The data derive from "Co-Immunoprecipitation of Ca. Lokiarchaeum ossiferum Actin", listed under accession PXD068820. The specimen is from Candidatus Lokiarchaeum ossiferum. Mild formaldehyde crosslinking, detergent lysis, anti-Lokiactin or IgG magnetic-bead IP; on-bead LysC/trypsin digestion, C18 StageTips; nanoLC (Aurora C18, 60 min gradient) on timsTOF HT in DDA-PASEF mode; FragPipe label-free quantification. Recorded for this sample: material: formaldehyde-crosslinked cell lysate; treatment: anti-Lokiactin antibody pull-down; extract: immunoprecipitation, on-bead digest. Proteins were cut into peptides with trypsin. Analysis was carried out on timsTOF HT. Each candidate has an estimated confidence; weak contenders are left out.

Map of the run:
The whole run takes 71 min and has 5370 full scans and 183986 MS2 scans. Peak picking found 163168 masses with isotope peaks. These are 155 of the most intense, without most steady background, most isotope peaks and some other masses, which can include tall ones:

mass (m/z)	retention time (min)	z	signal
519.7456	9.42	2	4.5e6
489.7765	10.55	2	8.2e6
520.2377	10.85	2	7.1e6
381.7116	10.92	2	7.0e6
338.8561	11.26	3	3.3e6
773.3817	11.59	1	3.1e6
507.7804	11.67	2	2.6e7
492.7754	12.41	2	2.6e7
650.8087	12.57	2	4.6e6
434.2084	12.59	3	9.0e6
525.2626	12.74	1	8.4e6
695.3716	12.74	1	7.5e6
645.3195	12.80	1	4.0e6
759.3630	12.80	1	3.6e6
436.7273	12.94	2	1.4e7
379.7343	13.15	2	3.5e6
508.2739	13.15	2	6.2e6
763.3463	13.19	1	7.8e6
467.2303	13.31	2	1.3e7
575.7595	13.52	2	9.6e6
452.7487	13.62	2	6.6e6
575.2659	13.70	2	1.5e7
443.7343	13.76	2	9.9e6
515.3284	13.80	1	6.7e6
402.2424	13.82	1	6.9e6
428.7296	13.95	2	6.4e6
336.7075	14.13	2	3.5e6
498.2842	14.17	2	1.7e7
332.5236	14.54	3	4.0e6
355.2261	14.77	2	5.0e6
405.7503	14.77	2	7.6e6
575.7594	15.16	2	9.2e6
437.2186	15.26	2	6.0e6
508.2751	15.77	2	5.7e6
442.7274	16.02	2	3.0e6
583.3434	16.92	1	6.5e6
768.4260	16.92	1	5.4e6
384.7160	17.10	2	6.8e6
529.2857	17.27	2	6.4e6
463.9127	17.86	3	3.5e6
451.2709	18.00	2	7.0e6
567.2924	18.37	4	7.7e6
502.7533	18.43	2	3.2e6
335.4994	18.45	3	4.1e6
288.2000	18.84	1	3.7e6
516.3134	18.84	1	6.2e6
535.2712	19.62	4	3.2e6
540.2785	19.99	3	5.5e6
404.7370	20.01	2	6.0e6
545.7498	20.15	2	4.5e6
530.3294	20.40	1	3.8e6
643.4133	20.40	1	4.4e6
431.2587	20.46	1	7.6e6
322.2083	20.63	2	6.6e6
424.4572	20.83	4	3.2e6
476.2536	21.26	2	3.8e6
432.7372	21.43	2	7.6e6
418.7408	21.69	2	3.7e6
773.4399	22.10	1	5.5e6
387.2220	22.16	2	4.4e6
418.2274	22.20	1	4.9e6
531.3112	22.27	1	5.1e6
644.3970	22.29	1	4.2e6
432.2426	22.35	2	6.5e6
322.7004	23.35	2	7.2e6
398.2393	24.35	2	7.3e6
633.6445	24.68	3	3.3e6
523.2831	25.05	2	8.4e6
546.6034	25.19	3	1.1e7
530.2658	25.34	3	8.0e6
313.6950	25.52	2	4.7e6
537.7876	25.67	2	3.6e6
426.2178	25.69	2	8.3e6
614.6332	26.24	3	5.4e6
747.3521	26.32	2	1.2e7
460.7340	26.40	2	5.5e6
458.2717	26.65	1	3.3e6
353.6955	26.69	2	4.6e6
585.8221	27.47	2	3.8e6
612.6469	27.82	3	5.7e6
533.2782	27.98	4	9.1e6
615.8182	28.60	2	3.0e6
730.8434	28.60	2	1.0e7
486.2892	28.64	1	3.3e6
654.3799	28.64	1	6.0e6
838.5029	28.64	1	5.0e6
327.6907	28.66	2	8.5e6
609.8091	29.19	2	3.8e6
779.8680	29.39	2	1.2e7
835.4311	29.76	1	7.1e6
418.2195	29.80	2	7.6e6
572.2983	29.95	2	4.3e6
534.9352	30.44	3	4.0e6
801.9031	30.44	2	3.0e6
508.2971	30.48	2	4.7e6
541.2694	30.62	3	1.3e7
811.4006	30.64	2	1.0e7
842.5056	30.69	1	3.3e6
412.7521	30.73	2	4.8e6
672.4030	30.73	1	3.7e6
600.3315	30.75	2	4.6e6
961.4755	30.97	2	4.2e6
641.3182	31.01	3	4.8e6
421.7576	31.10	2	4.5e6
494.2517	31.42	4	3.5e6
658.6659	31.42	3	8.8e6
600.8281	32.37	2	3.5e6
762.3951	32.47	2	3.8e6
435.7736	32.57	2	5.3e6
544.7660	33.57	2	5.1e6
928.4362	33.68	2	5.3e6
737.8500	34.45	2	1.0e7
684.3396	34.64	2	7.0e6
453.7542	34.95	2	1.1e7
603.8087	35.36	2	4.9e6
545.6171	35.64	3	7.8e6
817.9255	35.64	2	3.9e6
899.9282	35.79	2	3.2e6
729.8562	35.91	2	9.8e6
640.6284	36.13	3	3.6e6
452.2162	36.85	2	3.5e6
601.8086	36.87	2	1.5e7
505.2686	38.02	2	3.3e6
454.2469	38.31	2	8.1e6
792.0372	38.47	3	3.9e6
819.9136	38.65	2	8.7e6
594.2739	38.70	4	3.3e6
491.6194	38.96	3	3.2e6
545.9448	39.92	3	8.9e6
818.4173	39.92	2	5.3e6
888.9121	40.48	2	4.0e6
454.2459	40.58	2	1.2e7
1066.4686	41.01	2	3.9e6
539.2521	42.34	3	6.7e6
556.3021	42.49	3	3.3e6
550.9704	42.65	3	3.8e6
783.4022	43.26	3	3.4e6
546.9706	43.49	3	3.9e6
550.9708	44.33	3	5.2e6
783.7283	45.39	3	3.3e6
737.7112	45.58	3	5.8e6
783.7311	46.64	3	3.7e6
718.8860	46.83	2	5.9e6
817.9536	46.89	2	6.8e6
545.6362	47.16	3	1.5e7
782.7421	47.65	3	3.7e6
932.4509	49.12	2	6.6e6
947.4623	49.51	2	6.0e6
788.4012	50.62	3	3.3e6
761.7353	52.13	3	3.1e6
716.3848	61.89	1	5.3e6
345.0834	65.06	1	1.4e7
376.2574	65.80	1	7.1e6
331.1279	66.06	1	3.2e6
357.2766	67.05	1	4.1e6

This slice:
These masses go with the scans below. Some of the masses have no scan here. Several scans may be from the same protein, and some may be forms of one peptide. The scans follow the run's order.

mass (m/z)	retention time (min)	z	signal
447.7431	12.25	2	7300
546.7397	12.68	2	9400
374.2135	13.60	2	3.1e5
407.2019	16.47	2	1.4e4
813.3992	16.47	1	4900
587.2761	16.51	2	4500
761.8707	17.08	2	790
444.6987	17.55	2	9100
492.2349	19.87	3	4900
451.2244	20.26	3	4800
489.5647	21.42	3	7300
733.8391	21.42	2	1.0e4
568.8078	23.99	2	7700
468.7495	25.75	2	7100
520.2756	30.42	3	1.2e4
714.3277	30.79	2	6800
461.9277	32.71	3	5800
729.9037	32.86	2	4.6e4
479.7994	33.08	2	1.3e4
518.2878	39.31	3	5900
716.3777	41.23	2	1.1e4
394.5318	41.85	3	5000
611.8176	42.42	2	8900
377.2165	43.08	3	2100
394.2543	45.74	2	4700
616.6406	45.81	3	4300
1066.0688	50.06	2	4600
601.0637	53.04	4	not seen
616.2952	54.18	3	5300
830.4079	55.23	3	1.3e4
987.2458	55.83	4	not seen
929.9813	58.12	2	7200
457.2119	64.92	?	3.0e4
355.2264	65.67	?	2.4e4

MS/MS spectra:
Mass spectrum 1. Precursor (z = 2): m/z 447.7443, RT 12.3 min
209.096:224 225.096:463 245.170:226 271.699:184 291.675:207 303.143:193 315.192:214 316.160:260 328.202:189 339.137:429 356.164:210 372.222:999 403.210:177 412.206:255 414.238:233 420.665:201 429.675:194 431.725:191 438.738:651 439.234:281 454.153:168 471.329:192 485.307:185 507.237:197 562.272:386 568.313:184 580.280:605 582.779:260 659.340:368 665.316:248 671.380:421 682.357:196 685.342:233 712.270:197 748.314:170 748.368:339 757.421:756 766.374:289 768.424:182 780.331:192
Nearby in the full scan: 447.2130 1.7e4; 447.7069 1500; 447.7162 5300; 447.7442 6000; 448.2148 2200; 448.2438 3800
Candidates:
1. HSNALGPAK (0.99)
Source protein: Glutamate dehydrogenase (NEF87_004430, A0ABY6HX83)
Labelled peaks: 372.222 -> y4, 757.421 -> y8, 438.738 -> precursor-H2O++, 580.280 -> b6, 225.096 -> b2, 339.137 -> b3, 562.272 -> b6-H2O, 748.368 -> b8, 439.234 -> precursor-NH3++, 485.307 -> y5

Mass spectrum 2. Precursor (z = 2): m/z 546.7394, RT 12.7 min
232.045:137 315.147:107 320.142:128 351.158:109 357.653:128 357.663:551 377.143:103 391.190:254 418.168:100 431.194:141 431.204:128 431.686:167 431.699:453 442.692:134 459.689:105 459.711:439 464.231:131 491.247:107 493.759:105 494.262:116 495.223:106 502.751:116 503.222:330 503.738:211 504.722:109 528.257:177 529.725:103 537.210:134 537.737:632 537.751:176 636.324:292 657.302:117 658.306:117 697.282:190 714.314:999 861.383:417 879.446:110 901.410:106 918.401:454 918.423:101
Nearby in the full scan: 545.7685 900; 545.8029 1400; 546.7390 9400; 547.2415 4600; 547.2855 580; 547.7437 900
Candidates:
1. SSGFGQ(deam)HESR (0.99)
Source protein: Filaggrin-2 (FLG2, Q5D862, Homo sapiens), a common contaminant
Labelled peaks: 714.314 -> y6, 537.737 -> precursor-H2O++, 357.663 -> y6++, 918.401 -> y8, 459.711 -> y8++, 861.383 -> y7, 503.222 -> y9++, 391.190 -> y3, 697.282 -> y6-NH3, 528.257 -> y4, 431.194 -> y7++, 320.142 -> y5-H2O++, 657.302 -> y5, 459.689 -> b9++, 418.168 -> b5-H2O

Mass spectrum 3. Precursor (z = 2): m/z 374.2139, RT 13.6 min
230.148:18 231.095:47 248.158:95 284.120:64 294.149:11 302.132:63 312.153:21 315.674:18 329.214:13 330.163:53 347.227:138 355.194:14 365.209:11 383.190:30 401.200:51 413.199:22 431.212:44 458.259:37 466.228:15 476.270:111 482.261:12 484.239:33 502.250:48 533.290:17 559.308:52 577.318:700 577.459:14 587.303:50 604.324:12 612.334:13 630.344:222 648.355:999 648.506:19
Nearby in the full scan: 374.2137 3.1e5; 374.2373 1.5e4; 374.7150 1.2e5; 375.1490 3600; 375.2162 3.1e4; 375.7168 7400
Candidates:
1. VATEVTK (0.99)
Source protein: Transcription factor CBF/NF-Y/archaeal histone domain-containing protein (NEF87_002845, A0ABY6HSR9)
Labelled peaks: 648.355 -> y6, 577.318 -> y5, 630.344 -> y6-H2O, 347.227 -> y3, 476.270 -> y4, 248.158 -> y2, 284.120 -> ATE-H2O internal, 302.132 -> ATE internal, 330.163 -> TEV internal, 559.308 -> y5-H2O, 401.200 -> b4, 231.095 -> TE internal, 431.212 -> TEVT internal, 458.259 -> y4-H2O, 383.190 -> b4-H2O, 312.153 -> TEV-H2O internal, 230.148 -> y2-H2O, 315.674 -> y6-H2O++, 329.214 -> y3-H2O, 482.261 -> b5-H2O, 365.209 -> precursor-H2O++

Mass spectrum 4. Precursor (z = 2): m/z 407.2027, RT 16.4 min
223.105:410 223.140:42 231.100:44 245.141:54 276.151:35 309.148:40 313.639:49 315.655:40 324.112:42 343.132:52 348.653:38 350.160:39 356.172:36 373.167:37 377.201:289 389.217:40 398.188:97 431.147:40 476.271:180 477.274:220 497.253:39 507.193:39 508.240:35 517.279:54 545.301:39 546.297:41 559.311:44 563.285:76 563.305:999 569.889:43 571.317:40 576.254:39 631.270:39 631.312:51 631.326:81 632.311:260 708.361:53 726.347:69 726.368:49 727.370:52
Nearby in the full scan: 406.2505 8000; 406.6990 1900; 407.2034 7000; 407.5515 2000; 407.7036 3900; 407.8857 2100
Candidates:
1. SYSVTEK (0.98)
Source protein: Gelsolin-like domain-containing protein (NEF87_004184, A0ABY6HZA3)
Labelled peaks: 563.305 -> y5, 223.105 -> a2, 377.201 -> y3, 476.271 -> y4, 708.361 -> y6-H2O, 726.368 -> y6, 231.100 -> TE internal, 545.301 -> y5-H2O, 276.151 -> y2

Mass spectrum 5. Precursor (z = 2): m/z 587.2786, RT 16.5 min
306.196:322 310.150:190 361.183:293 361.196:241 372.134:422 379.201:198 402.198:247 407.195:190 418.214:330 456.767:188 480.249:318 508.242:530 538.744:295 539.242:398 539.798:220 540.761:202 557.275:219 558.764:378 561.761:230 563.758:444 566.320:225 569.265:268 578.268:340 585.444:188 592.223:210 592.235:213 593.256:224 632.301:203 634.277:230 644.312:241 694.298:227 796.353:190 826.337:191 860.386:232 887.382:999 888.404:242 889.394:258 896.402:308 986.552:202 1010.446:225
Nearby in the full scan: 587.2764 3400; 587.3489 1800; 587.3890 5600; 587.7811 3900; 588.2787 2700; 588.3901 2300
Candidates:
1. GTKDEYTTMK (0.99)
Source protein: Uncharacterized protein (NEF87_001880, A0ABY6HQ04)
Labelled peaks: 887.382 -> y7, 508.242 -> y8++, 558.764 -> y9++, 578.268 -> precursor-H2O++, 480.249 -> y4, 896.402 -> b8, 402.198 -> b4, 694.298 -> b6, 379.201 -> y3

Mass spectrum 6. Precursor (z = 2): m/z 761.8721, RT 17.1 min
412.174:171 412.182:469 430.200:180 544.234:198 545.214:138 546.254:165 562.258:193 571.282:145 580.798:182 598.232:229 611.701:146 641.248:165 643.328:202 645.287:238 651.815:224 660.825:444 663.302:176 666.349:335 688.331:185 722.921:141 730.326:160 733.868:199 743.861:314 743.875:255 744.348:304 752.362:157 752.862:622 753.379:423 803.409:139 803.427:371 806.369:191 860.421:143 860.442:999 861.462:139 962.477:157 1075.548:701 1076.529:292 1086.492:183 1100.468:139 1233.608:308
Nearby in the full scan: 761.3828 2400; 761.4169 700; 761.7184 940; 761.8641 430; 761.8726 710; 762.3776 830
Candidates:
1. TTSGTNTGPSNVTSAK (0.90)
Source protein: Zinc-ribbon domain-containing protein (NEF87_002621, A0ABY6HUS2)
Labelled peaks: 860.442 -> y9, 1075.548 -> y11, 752.862 -> precursor-H2O++, 660.825 -> y14++, 803.427 -> y8, 1233.608 -> y13, 645.287 -> b7-H2O, 651.815 -> y14-H2O++, 544.234 -> b6-H2O, 562.258 -> b6, 430.200 -> b5-H2O, 663.302 -> b7, 1100.468 -> b12-NH3, 545.214 -> b6-NH3

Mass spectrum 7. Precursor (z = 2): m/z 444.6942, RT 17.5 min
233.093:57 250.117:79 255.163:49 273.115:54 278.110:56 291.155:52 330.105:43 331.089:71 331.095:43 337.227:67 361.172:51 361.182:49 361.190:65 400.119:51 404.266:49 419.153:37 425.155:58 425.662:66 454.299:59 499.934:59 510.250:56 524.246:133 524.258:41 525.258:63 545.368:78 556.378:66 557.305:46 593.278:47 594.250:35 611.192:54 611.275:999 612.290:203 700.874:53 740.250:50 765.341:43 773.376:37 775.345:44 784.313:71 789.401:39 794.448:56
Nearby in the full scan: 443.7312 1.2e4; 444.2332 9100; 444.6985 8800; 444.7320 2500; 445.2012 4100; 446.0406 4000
Candidates:
1. NYSYADR (0.85)
Source protein: Uncharacterized protein (NEF87_001880, A0ABY6HQ04)
Labelled peaks: 611.275 -> y5, 524.246 -> y4, 250.117 -> a2, 278.110 -> b2, 273.115 -> y2-NH3, 361.182 -> y3, 593.278 -> y5-H2O, 594.250 -> y5-NH3

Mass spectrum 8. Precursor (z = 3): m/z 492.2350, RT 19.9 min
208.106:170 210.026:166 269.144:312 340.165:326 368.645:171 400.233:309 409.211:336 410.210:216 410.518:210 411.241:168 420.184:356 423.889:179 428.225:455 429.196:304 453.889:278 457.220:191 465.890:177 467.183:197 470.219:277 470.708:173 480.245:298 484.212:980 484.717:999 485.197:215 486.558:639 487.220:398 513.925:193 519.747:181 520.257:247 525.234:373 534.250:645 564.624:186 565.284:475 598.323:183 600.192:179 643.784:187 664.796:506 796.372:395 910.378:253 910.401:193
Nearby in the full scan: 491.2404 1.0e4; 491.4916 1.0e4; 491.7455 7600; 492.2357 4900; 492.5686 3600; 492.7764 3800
Candidates:
1. DRGVHNC(cam)QVFDK (0.99)
Source protein: Elp3/MiaA/NifB-like radical SAM core domain-containing protein (NEF87_001173, A0ABY6HMZ7)
Labelled peaks: 484.717 -> b8++ 13C, 484.212 -> b8++, 486.558 -> precursor-NH3+++, 664.796 -> b11++, 565.284 -> b5, 428.225 -> b4, 796.372 -> y6, 525.234 -> b9-NH3++, 420.184 -> b7++, 409.211 -> y3, 340.165 -> b6++, 400.233 -> a4, 453.889 -> y11+++, 410.210 -> b4-H2O, 910.401 -> y7

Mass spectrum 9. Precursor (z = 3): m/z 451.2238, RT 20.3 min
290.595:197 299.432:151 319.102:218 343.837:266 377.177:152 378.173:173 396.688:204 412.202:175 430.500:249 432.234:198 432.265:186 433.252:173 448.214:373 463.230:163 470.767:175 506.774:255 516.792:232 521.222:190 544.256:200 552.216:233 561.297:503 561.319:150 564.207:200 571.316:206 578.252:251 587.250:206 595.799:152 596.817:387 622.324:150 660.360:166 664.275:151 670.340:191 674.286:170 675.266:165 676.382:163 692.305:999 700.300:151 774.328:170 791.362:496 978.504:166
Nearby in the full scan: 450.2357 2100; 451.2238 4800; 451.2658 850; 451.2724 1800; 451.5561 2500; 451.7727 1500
Candidates:
1. KYGNDNVIASDR (0.99)
Source protein: GDP-L-fucose synthase (NEF87_000166, A0ABY6HKD3)
Labelled peaks: 692.305 -> b6, 561.297 -> y5, 791.362 -> b7, 448.214 -> y4, 578.252 -> b5, 674.286 -> b6-H2O, 774.328 -> b7-NH3, 660.360 -> y6, 675.266 -> b6-NH3, 463.230 -> b4, 377.177 -> y3

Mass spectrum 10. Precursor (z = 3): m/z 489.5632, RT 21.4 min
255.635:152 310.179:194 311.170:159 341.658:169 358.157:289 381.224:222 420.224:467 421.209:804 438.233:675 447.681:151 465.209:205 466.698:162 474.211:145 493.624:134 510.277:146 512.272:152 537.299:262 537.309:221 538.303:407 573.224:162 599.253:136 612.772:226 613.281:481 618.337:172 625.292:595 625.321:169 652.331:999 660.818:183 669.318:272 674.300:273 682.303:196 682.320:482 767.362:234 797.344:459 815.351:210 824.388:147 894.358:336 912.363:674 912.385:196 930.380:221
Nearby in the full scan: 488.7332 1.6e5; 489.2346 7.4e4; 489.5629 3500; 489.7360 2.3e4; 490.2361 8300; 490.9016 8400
Candidates:
1. EIREDGDDVQYK (0.99)
Source protein: Gelsolin-like domain-containing protein (NEF87_004184, A0ABY6HZA3)
Labelled peaks: 652.331 -> y5, 421.209 -> y3-NH3, 438.233 -> y3, 912.363 -> b8-H2O, 625.292 -> b5-H2O, 682.320 -> b6-H2O, 420.224 -> y3-H2O, 797.344 -> b7-H2O, 669.318 -> y11++, 537.299 -> y4, 767.362 -> y6, 612.772 -> y10++, 381.224 -> b3-H2O, 930.380 -> b8, 815.351 -> b7, 310.179 -> y2, 660.818 -> y11-NH3++, 341.658 -> b6-H2O++, 255.635 -> b4-H2O++, 824.388 -> y7, 510.277 -> b4-H2O

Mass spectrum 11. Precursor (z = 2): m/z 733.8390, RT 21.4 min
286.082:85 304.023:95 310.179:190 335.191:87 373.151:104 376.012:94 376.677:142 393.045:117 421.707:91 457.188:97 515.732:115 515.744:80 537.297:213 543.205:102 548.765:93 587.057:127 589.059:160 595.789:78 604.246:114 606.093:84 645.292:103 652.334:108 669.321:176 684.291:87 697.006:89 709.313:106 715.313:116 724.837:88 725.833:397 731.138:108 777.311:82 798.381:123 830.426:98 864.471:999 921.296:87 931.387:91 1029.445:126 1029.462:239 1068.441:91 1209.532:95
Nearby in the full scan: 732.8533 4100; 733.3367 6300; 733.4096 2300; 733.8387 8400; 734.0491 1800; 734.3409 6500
Same neutral mass as scan 10, at another charge and at about the same time. Recurring here: scan 10's y2, y4, y5 and y11++.
Candidates:
1. EIREDGDDVQYK (0.99)
Source protein: Gelsolin-like domain-containing protein (NEF87_004184, A0ABY6HZA3)
Labelled peaks: 537.297 -> y4, 310.179 -> y2, 669.321 -> y11++, 1029.445 -> b9, 652.334 -> y5, 457.188 -> b8-NH3++, 1068.441 -> y9, 724.837 -> precursor-H2O++

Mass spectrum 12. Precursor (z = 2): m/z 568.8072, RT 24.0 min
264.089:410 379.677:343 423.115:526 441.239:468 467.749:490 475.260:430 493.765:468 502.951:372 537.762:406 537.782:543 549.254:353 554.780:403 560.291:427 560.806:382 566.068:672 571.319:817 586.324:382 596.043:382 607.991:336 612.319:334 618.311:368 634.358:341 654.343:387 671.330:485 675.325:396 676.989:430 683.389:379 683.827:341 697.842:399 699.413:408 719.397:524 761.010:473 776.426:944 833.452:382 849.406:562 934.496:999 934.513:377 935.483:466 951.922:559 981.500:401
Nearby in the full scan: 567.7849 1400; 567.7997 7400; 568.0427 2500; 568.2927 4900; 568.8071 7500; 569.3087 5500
Candidates:
1. RIYEAESLR (0.60)
Source protein: Glutamate dehydrogenase (NEF87_004430, A0ABY6HX83), if the peptide is right
Labelled peaks: 849.406 -> b7, 560.291 -> precursor-NH3++

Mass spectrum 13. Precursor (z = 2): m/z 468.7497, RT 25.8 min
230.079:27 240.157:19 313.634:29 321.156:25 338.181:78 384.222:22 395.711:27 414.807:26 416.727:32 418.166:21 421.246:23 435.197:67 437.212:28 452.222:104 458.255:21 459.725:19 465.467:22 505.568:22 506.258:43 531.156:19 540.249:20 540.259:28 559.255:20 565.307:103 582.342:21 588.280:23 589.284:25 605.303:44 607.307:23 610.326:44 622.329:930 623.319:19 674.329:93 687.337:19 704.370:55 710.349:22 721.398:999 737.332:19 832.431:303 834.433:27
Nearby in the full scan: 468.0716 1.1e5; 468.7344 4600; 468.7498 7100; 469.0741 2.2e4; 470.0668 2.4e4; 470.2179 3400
Candidates:
1. SQVGLNYR (0.99)
Source protein: Gelsolin-like domain-containing protein (NEF87_004184, A0ABY6HZA3)
Labelled peaks: 721.398 -> y6, 622.329 -> y5, 832.431 -> y7-NH3, 452.222 -> y3, 565.307 -> y4, 338.181 -> y2, 435.197 -> y3-NH3, 704.370 -> y6-NH3, 605.303 -> y5-NH3, 321.156 -> y2-NH3, 384.222 -> VGLN internal

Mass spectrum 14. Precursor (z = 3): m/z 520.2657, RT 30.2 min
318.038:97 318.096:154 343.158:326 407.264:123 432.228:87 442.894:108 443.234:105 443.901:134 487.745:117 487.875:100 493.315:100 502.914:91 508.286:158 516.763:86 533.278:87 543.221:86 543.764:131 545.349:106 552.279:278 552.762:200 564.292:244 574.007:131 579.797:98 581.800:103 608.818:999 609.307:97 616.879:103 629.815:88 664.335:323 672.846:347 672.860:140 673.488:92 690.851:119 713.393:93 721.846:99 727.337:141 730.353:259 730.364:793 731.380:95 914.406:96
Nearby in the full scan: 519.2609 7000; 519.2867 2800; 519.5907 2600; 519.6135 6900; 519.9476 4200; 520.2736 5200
Candidates:
1. VDQLENEADTLRR (0.99)
Source protein: DUF47 family protein (NEF87_002758, A0ABY6HSZ2)
Labelled peaks: 608.818 -> y10++, 730.364 -> y12++, 672.846 -> y11++, 343.158 -> b3, 664.335 -> y11-NH3++, 552.279 -> y9++, 543.764 -> y9-NH3++, 487.745 -> y8++, 545.349 -> y4, 721.846 -> y12-NH3++, 713.393 -> y6-H2O

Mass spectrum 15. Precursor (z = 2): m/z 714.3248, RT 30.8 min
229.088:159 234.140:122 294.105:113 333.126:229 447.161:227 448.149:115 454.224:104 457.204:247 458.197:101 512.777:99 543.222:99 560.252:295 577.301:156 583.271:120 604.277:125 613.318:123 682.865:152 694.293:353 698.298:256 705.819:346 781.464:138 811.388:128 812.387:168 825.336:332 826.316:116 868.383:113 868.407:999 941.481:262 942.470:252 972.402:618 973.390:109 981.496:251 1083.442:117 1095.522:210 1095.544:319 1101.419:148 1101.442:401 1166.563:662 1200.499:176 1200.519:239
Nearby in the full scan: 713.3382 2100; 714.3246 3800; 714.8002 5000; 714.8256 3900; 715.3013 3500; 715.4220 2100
Candidates:
1. TC(cam)ANLGIDEGYSK (0.99)
Source protein: Glutamate dehydrogenase (NEF87_004430, A0ABY6HX83)
Labelled peaks: 868.407 -> y8, 1166.563 -> y11, 705.819 -> precursor-NH3++, 560.252 -> b5, 698.298 -> y6, 981.496 -> y9, 333.126 -> b3, 447.161 -> b4, 1095.522 -> y10, 811.388 -> y7, 583.271 -> y5, 454.224 -> y4, 543.222 -> b5-NH3

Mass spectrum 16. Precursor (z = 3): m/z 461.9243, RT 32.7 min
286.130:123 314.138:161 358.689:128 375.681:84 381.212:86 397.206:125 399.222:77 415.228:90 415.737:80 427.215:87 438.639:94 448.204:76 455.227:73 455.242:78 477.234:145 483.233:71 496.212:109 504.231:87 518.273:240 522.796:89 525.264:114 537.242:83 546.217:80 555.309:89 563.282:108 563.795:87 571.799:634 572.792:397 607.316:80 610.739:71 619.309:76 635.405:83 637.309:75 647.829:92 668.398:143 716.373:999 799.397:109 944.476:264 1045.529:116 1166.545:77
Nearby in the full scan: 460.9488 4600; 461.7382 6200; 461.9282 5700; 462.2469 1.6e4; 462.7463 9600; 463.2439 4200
Candidates:
1. KIPTDLPTHFSK (0.99)
Source protein: 3',5'-cyclic adenosine monophosphate phosphodiesterase CpdA (NEF87_001014, A0ABY6HQI3)
Labelled peaks: 716.373 -> y6, 571.799 -> y10++, 944.476 -> y8, 518.273 -> y4, 668.398 -> b6, 358.689 -> y6++, 1045.529 -> y9, 563.282 -> y10-NH3++, 415.228 -> y7++, 555.309 -> b5, 427.215 -> IPTD internal, 381.212 -> y3, 619.309 -> y5, 483.233 -> PTHF internal

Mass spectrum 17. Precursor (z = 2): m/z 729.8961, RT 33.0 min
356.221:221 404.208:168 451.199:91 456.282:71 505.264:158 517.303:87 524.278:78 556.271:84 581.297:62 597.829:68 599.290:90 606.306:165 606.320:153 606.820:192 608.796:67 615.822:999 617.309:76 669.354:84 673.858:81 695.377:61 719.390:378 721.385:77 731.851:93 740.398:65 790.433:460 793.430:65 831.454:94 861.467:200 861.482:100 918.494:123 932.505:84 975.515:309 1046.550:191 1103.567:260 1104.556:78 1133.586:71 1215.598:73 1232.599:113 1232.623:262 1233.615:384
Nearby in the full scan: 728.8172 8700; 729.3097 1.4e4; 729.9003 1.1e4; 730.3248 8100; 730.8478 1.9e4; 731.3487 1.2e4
Candidates:
1. IIEGANAAITSAAEK (0.99)
Source protein: Glutamate dehydrogenase (NEF87_004430, A0ABY6HX83)
Labelled peaks: 790.433 -> y8, 1233.615 -> y13 13C, 719.390 -> y7, 975.515 -> y10, 1232.623 -> y13, 1103.567 -> y12, 356.221 -> b3, 861.467 -> y9, 1046.550 -> y11, 606.306 -> y6, 505.264 -> y5, 669.354 -> b7, 721.385 -> precursor-NH3++, 1215.598 -> y13-NH3, 740.398 -> b8, 581.297 -> b6-NH3
Probable co-eluting peptide: DDPSQSTNVLGEAK, charge 2, m/z 730.85; its peaks: 517.303 -> y5, 831.454 -> y8, 918.494 -> y9, 1133.586 -> y11

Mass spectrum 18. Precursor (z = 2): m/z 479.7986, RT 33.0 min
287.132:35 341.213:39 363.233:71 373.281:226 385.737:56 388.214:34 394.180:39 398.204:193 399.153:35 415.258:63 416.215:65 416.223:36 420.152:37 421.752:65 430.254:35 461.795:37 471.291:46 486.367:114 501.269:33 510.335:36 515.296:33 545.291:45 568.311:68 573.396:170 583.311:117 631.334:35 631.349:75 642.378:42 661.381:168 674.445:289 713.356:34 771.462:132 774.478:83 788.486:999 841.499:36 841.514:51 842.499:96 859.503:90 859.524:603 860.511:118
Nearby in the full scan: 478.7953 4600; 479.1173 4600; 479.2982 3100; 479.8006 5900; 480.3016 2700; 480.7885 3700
Candidates:
1. VANTSIILK (0.99)
Source protein: Uncharacterized protein (NEF87_001880, A0ABY6HQ04)
Labelled peaks: 788.486 -> y7, 859.524 -> y8, 674.445 -> y6, 373.281 -> y3, 573.396 -> y5, 771.462 -> y7-NH3, 486.367 -> y4, 842.499 -> y8-NH3, 568.311 -> b6-H2O, 421.752 -> y8-NH3++, 416.215 -> NTSI internal, 415.258 -> TSII internal, 841.514 -> y8-H2O, 471.291 -> precursor-NH3++, 287.132 -> ANT internal

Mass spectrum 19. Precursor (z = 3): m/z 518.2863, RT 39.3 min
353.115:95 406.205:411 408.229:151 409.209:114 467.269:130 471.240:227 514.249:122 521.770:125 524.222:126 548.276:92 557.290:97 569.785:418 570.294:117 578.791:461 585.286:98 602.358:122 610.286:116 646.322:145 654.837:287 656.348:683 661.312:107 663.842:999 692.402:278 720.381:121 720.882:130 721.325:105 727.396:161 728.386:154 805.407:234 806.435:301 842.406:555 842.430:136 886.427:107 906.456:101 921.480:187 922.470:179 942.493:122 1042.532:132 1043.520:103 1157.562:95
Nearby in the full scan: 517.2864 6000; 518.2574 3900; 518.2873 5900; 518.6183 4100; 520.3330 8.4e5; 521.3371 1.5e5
Candidates:
1. IIGINTVDAHISSGR (0.99)
Source protein: 3',5'-cyclic adenosine monophosphate phosphodiesterase CpdA (NEF87_001014, A0ABY6HQI3)
Labelled peaks: 663.842 -> y13++, 656.348 -> y6, 842.406 -> y8, 578.791 -> y11++, 569.785 -> y11-H2O++, 406.205 -> y4, 654.837 -> y13-H2O++, 471.240 -> y9++, 727.396 -> y7, 1042.532 -> y10, 720.882 -> y14++ 13C, 521.770 -> y10++, 720.381 -> y14++

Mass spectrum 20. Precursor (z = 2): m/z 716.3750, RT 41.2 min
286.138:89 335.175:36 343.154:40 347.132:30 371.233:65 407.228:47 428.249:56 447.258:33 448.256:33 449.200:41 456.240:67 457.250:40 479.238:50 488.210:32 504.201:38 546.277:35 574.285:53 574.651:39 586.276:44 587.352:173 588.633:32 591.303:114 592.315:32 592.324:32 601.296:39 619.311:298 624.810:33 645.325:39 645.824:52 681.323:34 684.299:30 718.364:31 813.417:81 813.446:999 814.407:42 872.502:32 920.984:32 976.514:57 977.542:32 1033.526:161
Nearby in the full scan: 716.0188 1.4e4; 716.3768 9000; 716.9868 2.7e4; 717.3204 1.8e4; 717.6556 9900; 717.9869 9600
Candidates:
1. LGDLGYPEPTTIR (0.90)
Source protein: TIGR04255 family protein (NEF87_004420, A0ABY6HX96)
Labelled peaks: 813.446 -> y7, 619.311 -> b6, 587.352 -> y5, 1033.526 -> y9, 286.138 -> b3, 456.240 -> b5, 371.233 -> y3-H2O, 976.514 -> y8, 428.249 -> a5, 407.228 -> y7++, 449.200 -> DLGY internal, 601.296 -> b6-H2O

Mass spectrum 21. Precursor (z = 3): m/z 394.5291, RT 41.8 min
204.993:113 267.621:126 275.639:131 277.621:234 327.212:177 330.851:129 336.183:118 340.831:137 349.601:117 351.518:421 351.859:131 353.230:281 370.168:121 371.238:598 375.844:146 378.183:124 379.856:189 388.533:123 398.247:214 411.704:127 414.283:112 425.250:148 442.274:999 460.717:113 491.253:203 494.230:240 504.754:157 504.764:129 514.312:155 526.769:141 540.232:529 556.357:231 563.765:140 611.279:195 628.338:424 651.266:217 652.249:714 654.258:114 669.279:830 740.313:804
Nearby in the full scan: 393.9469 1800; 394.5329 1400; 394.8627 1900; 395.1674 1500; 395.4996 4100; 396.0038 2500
Candidates: unknown

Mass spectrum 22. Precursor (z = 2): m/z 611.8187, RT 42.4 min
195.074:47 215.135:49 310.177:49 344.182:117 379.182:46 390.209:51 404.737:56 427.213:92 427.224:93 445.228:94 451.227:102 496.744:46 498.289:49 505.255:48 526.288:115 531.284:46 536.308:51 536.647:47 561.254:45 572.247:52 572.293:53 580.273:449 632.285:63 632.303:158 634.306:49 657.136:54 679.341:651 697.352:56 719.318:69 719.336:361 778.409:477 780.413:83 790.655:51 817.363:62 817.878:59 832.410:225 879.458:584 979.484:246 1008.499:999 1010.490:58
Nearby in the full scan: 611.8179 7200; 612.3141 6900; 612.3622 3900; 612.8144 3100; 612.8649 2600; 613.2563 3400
Candidates:
1. TLETVVEFER (0.99)
Source protein: DUF47 family protein (NEF87_002758, A0ABY6HSZ2)
Labelled peaks: 1008.499 -> y8, 679.341 -> y5, 879.458 -> y7, 778.409 -> y6, 580.273 -> y4, 344.182 -> b3, 526.288 -> b5-H2O, 451.227 -> y3, 445.228 -> b4, 427.224 -> b4-H2O, 215.135 -> b2
Probable co-eluting peptide: MIFISAAEGER, charge 2, m/z 612.31; its peaks: 632.303 -> y6, 719.336 -> y7, 832.410 -> y8, 979.484 -> y9

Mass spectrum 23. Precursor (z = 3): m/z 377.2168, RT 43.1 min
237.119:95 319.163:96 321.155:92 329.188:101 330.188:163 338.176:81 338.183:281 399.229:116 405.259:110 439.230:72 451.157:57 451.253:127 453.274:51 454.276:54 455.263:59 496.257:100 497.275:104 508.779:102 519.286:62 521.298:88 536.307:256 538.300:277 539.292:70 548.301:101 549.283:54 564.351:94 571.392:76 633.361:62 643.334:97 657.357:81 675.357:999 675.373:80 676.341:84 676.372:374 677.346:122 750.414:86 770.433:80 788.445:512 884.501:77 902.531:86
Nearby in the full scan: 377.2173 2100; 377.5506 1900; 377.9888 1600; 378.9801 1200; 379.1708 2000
Candidates:
1. LDIIHSIYR (0.99)
Source protein: Uncharacterized protein (NEF87_001880, A0ABY6HQ04)
Labelled peaks: 675.357 -> y5, 788.445 -> y6, 338.183 -> y2, 538.300 -> y4, 508.779 -> y8++, 321.155 -> y2-NH3, 657.357 -> y5-H2O, 770.433 -> y6-H2O, 884.501 -> y7-NH3

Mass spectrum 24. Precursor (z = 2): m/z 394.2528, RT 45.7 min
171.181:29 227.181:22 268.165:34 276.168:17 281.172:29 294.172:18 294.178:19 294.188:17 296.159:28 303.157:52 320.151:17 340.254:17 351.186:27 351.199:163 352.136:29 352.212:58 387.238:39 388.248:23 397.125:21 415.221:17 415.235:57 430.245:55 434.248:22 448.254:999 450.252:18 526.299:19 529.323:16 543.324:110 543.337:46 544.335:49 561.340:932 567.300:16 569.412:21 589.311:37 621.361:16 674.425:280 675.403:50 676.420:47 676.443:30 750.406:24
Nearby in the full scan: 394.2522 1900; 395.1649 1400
Candidates:
1. IILPGFK (0.90)
Source protein: 3',5'-cyclic adenosine monophosphate phosphodiesterase CpdA (NEF87_001014, A0ABY6HQI3)
Labelled peaks: 448.254 -> y4, 561.340 -> y5, 674.425 -> y6, 351.199 -> y3, 415.235 -> LPGF internal, 430.245 -> y4-H2O, 268.165 -> LPG internal, 281.172 -> y5++, 294.178 -> y2, 276.168 -> y2-H2O, 340.254 -> b3

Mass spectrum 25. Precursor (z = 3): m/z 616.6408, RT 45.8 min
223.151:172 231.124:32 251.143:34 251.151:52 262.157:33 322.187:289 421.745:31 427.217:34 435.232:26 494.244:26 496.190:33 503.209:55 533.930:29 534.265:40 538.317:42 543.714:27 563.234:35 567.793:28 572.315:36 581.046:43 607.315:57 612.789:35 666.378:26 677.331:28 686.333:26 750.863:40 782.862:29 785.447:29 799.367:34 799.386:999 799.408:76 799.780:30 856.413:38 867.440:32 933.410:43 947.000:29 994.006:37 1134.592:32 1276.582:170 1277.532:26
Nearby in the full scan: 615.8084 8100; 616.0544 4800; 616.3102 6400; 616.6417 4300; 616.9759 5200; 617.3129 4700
Candidates:
1. HIPEFEIEYRPDFR (0.90)
Source protein: GDP-L-fucose synthase (NEF87_000166, A0ABY6HKD3)
Labelled peaks: 799.386 -> y12++, 322.187 -> y2, 223.151 -> a2, 251.151 -> b2, 534.265 -> y4, 750.863 -> y11++, 427.217 -> y6++, 677.331 -> y10-H2O++, 686.333 -> y10++

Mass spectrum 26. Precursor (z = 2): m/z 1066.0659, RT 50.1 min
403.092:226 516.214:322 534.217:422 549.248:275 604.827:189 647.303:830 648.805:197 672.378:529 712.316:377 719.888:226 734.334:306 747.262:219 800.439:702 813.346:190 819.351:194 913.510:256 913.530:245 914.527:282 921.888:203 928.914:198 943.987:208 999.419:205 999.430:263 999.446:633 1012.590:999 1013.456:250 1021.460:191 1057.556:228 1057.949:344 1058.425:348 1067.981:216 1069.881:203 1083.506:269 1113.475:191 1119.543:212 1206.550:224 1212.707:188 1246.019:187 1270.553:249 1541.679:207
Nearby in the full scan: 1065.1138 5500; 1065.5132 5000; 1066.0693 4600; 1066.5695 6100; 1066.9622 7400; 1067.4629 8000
Candidates:
1. EFQEISGQTVVIQGIGNVGR (0.90)
Source protein: Glutamate dehydrogenase (NEF87_004430, A0ABY6HX83)
Labelled peaks: 1012.590 -> y10, 647.303 -> b5, 800.439 -> y8, 672.378 -> y7, 534.217 -> b4, 516.214 -> b4-H2O, 734.334 -> b6, 914.527 -> y9 13C, 913.530 -> y9, 1057.556 -> precursor-NH3++, 1119.543 -> b10, 1212.707 -> y12
Probable co-eluting peptide: QYANDNGVDGVWTYDDATK, charge 2, m/z 1066.46; its peaks: 549.248 -> y5, 712.316 -> y6, 999.446 -> y8, 1270.553 -> y11

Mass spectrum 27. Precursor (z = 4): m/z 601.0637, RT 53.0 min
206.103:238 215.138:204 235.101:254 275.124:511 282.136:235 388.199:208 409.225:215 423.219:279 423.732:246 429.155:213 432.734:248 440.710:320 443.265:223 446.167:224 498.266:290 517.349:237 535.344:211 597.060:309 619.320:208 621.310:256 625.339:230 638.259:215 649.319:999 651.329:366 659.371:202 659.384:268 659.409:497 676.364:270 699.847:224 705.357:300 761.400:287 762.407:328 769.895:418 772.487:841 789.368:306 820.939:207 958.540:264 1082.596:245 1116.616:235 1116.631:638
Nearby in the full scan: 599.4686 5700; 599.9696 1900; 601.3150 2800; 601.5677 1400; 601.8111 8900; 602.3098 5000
Candidates:
1. HHIFNLTGMSFSAGELAAEIKK (0.90)
Source protein: GDP-L-fucose synthase (NEF87_000166, A0ABY6HKD3)
Labelled peaks: 649.319 -> b5, 772.487 -> y7, 1116.631 -> y11, 275.124 -> b2, 659.409 -> y6, 769.895 -> y15++, 762.407 -> b6, 423.219 -> b7-H2O++, 958.540 -> y9

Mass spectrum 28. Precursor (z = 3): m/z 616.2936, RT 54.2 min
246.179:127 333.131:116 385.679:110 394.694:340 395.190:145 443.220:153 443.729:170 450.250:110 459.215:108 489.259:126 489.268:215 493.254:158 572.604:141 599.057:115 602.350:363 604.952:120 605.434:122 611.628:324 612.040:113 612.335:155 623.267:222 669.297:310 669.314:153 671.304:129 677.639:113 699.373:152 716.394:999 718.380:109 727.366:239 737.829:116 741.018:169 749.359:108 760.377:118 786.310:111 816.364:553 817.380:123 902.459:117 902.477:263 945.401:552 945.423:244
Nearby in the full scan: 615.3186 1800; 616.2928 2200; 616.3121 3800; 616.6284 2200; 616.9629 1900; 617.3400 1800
Candidates:
1. SYRDFFEWNIQDVK (0.99)
Source protein: Uncharacterized protein (NEF87_001880, A0ABY6HQ04)
Labelled peaks: 716.394 -> y6, 816.364 -> b6, 945.401 -> b7, 602.350 -> y5, 669.297 -> b5, 902.477 -> y7, 623.267 -> b9++, 489.268 -> y4, 443.220 -> y7-NH3++, 699.373 -> y6-NH3, 671.304 -> b10-NH3++, 246.179 -> y2

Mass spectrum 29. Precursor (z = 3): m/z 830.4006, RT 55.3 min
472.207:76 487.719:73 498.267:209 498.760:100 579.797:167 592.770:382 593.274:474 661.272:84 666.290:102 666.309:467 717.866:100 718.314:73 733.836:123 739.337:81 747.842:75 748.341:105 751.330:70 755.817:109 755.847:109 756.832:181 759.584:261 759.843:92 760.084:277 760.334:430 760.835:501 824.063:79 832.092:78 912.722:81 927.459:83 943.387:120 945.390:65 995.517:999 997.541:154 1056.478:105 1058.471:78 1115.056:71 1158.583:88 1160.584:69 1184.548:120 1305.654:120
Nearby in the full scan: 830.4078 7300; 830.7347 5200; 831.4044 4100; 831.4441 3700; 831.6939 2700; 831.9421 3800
Candidates:
1. VDNHSFNEIQFYPDGAVFVYK (0.90)
Source protein: 3',5'-cyclic adenosine monophosphate phosphodiesterase CpdA (NEF87_001014, A0ABY6HQI3)
Labelled peaks: 995.517 -> y9, 593.274 -> b10++ 13C, 666.309 -> b11++, 592.770 -> b10++, 498.267 -> y9++, 579.797 -> y10++, 943.387 -> b8, 1305.654 -> y11, 1184.548 -> b10, 1056.478 -> b9, 748.341 -> b12++ 13C, 1158.583 -> y10, 739.337 -> b12-NH3++, 472.207 -> b8++, 747.842 -> b12++

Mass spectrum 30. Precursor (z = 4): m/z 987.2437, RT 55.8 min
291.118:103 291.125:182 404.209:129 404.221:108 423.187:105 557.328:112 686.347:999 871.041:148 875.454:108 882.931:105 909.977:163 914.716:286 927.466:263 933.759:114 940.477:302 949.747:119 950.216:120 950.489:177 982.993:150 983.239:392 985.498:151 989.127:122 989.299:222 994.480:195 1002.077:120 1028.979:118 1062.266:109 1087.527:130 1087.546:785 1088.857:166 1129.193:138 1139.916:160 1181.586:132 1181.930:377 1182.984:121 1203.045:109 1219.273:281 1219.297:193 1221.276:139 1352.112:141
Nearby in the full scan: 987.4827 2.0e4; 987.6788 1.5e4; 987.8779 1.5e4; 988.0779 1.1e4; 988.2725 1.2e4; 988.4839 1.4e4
Candidates: no confident match

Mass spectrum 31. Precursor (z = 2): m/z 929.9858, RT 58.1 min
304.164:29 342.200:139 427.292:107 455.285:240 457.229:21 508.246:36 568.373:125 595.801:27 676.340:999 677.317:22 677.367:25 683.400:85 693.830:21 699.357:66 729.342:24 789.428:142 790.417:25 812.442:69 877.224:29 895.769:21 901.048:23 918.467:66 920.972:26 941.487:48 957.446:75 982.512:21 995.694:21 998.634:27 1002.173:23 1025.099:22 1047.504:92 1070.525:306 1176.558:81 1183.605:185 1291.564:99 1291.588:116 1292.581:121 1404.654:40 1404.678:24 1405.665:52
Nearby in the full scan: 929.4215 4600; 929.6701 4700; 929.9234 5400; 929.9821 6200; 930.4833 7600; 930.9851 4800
Candidates:
1. IIDILDEEEIPAGFER (0.90)
Source protein: Gelsolin-like domain-containing protein (NEF87_004184, A0ABY6HZA3)
Labelled peaks: 676.340 -> y6, 1070.525 -> b9, 455.285 -> b4, 1183.605 -> b10, 789.428 -> y7, 342.200 -> b3, 568.373 -> b5, 1292.581 -> y11 13C, 1291.588 -> y11, 427.292 -> a4, 1047.504 -> y9, 683.400 -> b6, 1176.558 -> y10, 812.442 -> b7, 918.467 -> y8, 1405.665 -> y12 13C, 941.487 -> b8, 1404.654 -> y12, 508.246 -> y4, 304.164 -> y2, 920.972 -> precursor-H2O++, 693.830 -> y12-H2O++, 457.229 -> DILD internal

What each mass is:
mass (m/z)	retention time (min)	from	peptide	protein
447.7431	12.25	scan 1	HSNALGPAK	Glutamate dehydrogenase (A0ABY6HX83)
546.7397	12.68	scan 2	SSGFGQ(deam)HESR	FLG2 of Homo sapiens, a contaminant
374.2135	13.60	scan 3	VATEVTK	Transcription factor CBF/NF-Y/archaeal histone domain-containing protein (A0ABY6HSR9)
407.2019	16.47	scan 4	SYSVTEK	Gelsolin-like domain-containing protein (A0ABY6HZA3)
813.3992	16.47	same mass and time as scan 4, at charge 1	SYSVTEK	Gelsolin-like domain-containing protein (A0ABY6HZA3)
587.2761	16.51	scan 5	GTKDEYTTMK	Uncharacterized protein (A0ABY6HQ04)
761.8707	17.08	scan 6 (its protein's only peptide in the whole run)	TTSGTNTGPSNVTSAK	Zinc-ribbon domain-containing protein (A0ABY6HUS2) (rests on one peptide)
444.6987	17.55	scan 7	NYSYADR	Uncharacterized protein (A0ABY6HQ04)
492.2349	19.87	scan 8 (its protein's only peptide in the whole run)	DRGVHNC(cam)QVFDK	Elp3/MiaA/NifB-like radical SAM core domain-containing protein (A0ABY6HMZ7) (rests on one peptide)
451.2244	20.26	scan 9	KYGNDNVIASDR	GDP-L-fucose synthase (A0ABY6HKD3)
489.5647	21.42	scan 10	EIREDGDDVQYK	Gelsolin-like domain-containing protein (A0ABY6HZA3)
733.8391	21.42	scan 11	EIREDGDDVQYK	Gelsolin-like domain-containing protein (A0ABY6HZA3)
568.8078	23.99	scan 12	RIYEAESLR (uncertain)	Glutamate dehydrogenase (A0ABY6HX83), if the peptide is right
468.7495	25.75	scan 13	SQVGLNYR	Gelsolin-like domain-containing protein (A0ABY6HZA3)
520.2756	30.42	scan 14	VDQLENEADTLRR	DUF47 family protein (A0ABY6HSZ2)
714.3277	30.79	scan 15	TC(cam)ANLGIDEGYSK	Glutamate dehydrogenase (A0ABY6HX83)
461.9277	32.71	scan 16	KIPTDLPTHFSK	3',5'-cyclic adenosine monophosphate phosphodiesterase CpdA (A0ABY6HQI3)
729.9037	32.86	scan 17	IIEGANAAITSAAEK	Glutamate dehydrogenase (A0ABY6HX83)
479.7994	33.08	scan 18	VANTSIILK	Uncharacterized protein (A0ABY6HQ04)
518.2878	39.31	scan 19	IIGINTVDAHISSGR	3',5'-cyclic adenosine monophosphate phosphodiesterase CpdA (A0ABY6HQI3)
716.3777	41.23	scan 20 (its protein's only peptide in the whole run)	LGDLGYPEPTTIR	TIGR04255 family protein (A0ABY6HX96) (rests on one peptide)
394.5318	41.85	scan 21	unknown	-
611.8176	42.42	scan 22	TLETVVEFER	DUF47 family protein (A0ABY6HSZ2)
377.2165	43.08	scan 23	LDIIHSIYR	Uncharacterized protein (A0ABY6HQ04)
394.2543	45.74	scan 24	IILPGFK	3',5'-cyclic adenosine monophosphate phosphodiesterase CpdA (A0ABY6HQI3)
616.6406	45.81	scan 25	HIPEFEIEYRPDFR	GDP-L-fucose synthase (A0ABY6HKD3)
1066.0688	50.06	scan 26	EFQEISGQTVVIQGIGNVGR	Glutamate dehydrogenase (A0ABY6HX83)
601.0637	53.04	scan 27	HHIFNLTGMSFSAGELAAEIKK	GDP-L-fucose synthase (A0ABY6HKD3)
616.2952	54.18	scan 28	SYRDFFEWNIQDVK	Uncharacterized protein (A0ABY6HQ04)
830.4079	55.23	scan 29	VDNHSFNEIQFYPDGAVFVYK	3',5'-cyclic adenosine monophosphate phosphodiesterase CpdA (A0ABY6HQI3)
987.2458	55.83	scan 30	unknown	-
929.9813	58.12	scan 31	IIDILDEEEIPAGFER	Gelsolin-like domain-containing protein (A0ABY6HZA3)
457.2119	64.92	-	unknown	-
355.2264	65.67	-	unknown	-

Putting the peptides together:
- Scans 1, 15, 17 and 26: 4 peptides of Glutamate dehydrogenase (NEF87_004430, A0ABY6HX83). These scans cover residues 15-27, 59-67, 202-221 and 309-323 of its 413 residues. Scan 12 may belong here too.
- Scans 4, 10, 11, 13 and 31: 4 peptides of Gelsolin-like domain-containing protein (NEF87_004184, A0ABY6HZA3). These scans cover residues 67-74, 106-117, 178-193 and 202-208 of its 259 residues.
- Scans 5, 7, 18, 23 and 28: 5 peptides of Uncharacterized protein (NEF87_001880, A0ABY6HQ04). These scans cover residues 16-24, 55-68, 121-130, 153-161 and 214-220 of its 276 residues.
- Scans 9, 25 and 27: 3 peptides of GDP-L-fucose synthase (NEF87_000166, A0ABY6HKD3). These scans cover residues 24-35 and 236-271 of its 316 residues.
- Scans 14 and 22: 2 peptides of DUF47 family protein (NEF87_002758, A0ABY6HSZ2). These scans cover residues 9-18 and 39-51 of its 209 residues.
- Scans 16, 19, 24 and 29: 4 peptides of 3',5'-cyclic adenosine monophosphate phosphodiesterase CpdA (NEF87_001014, A0ABY6HQI3). These scans cover residues 17-28, 357-363, 391-405 and 499-519 of its 540 residues.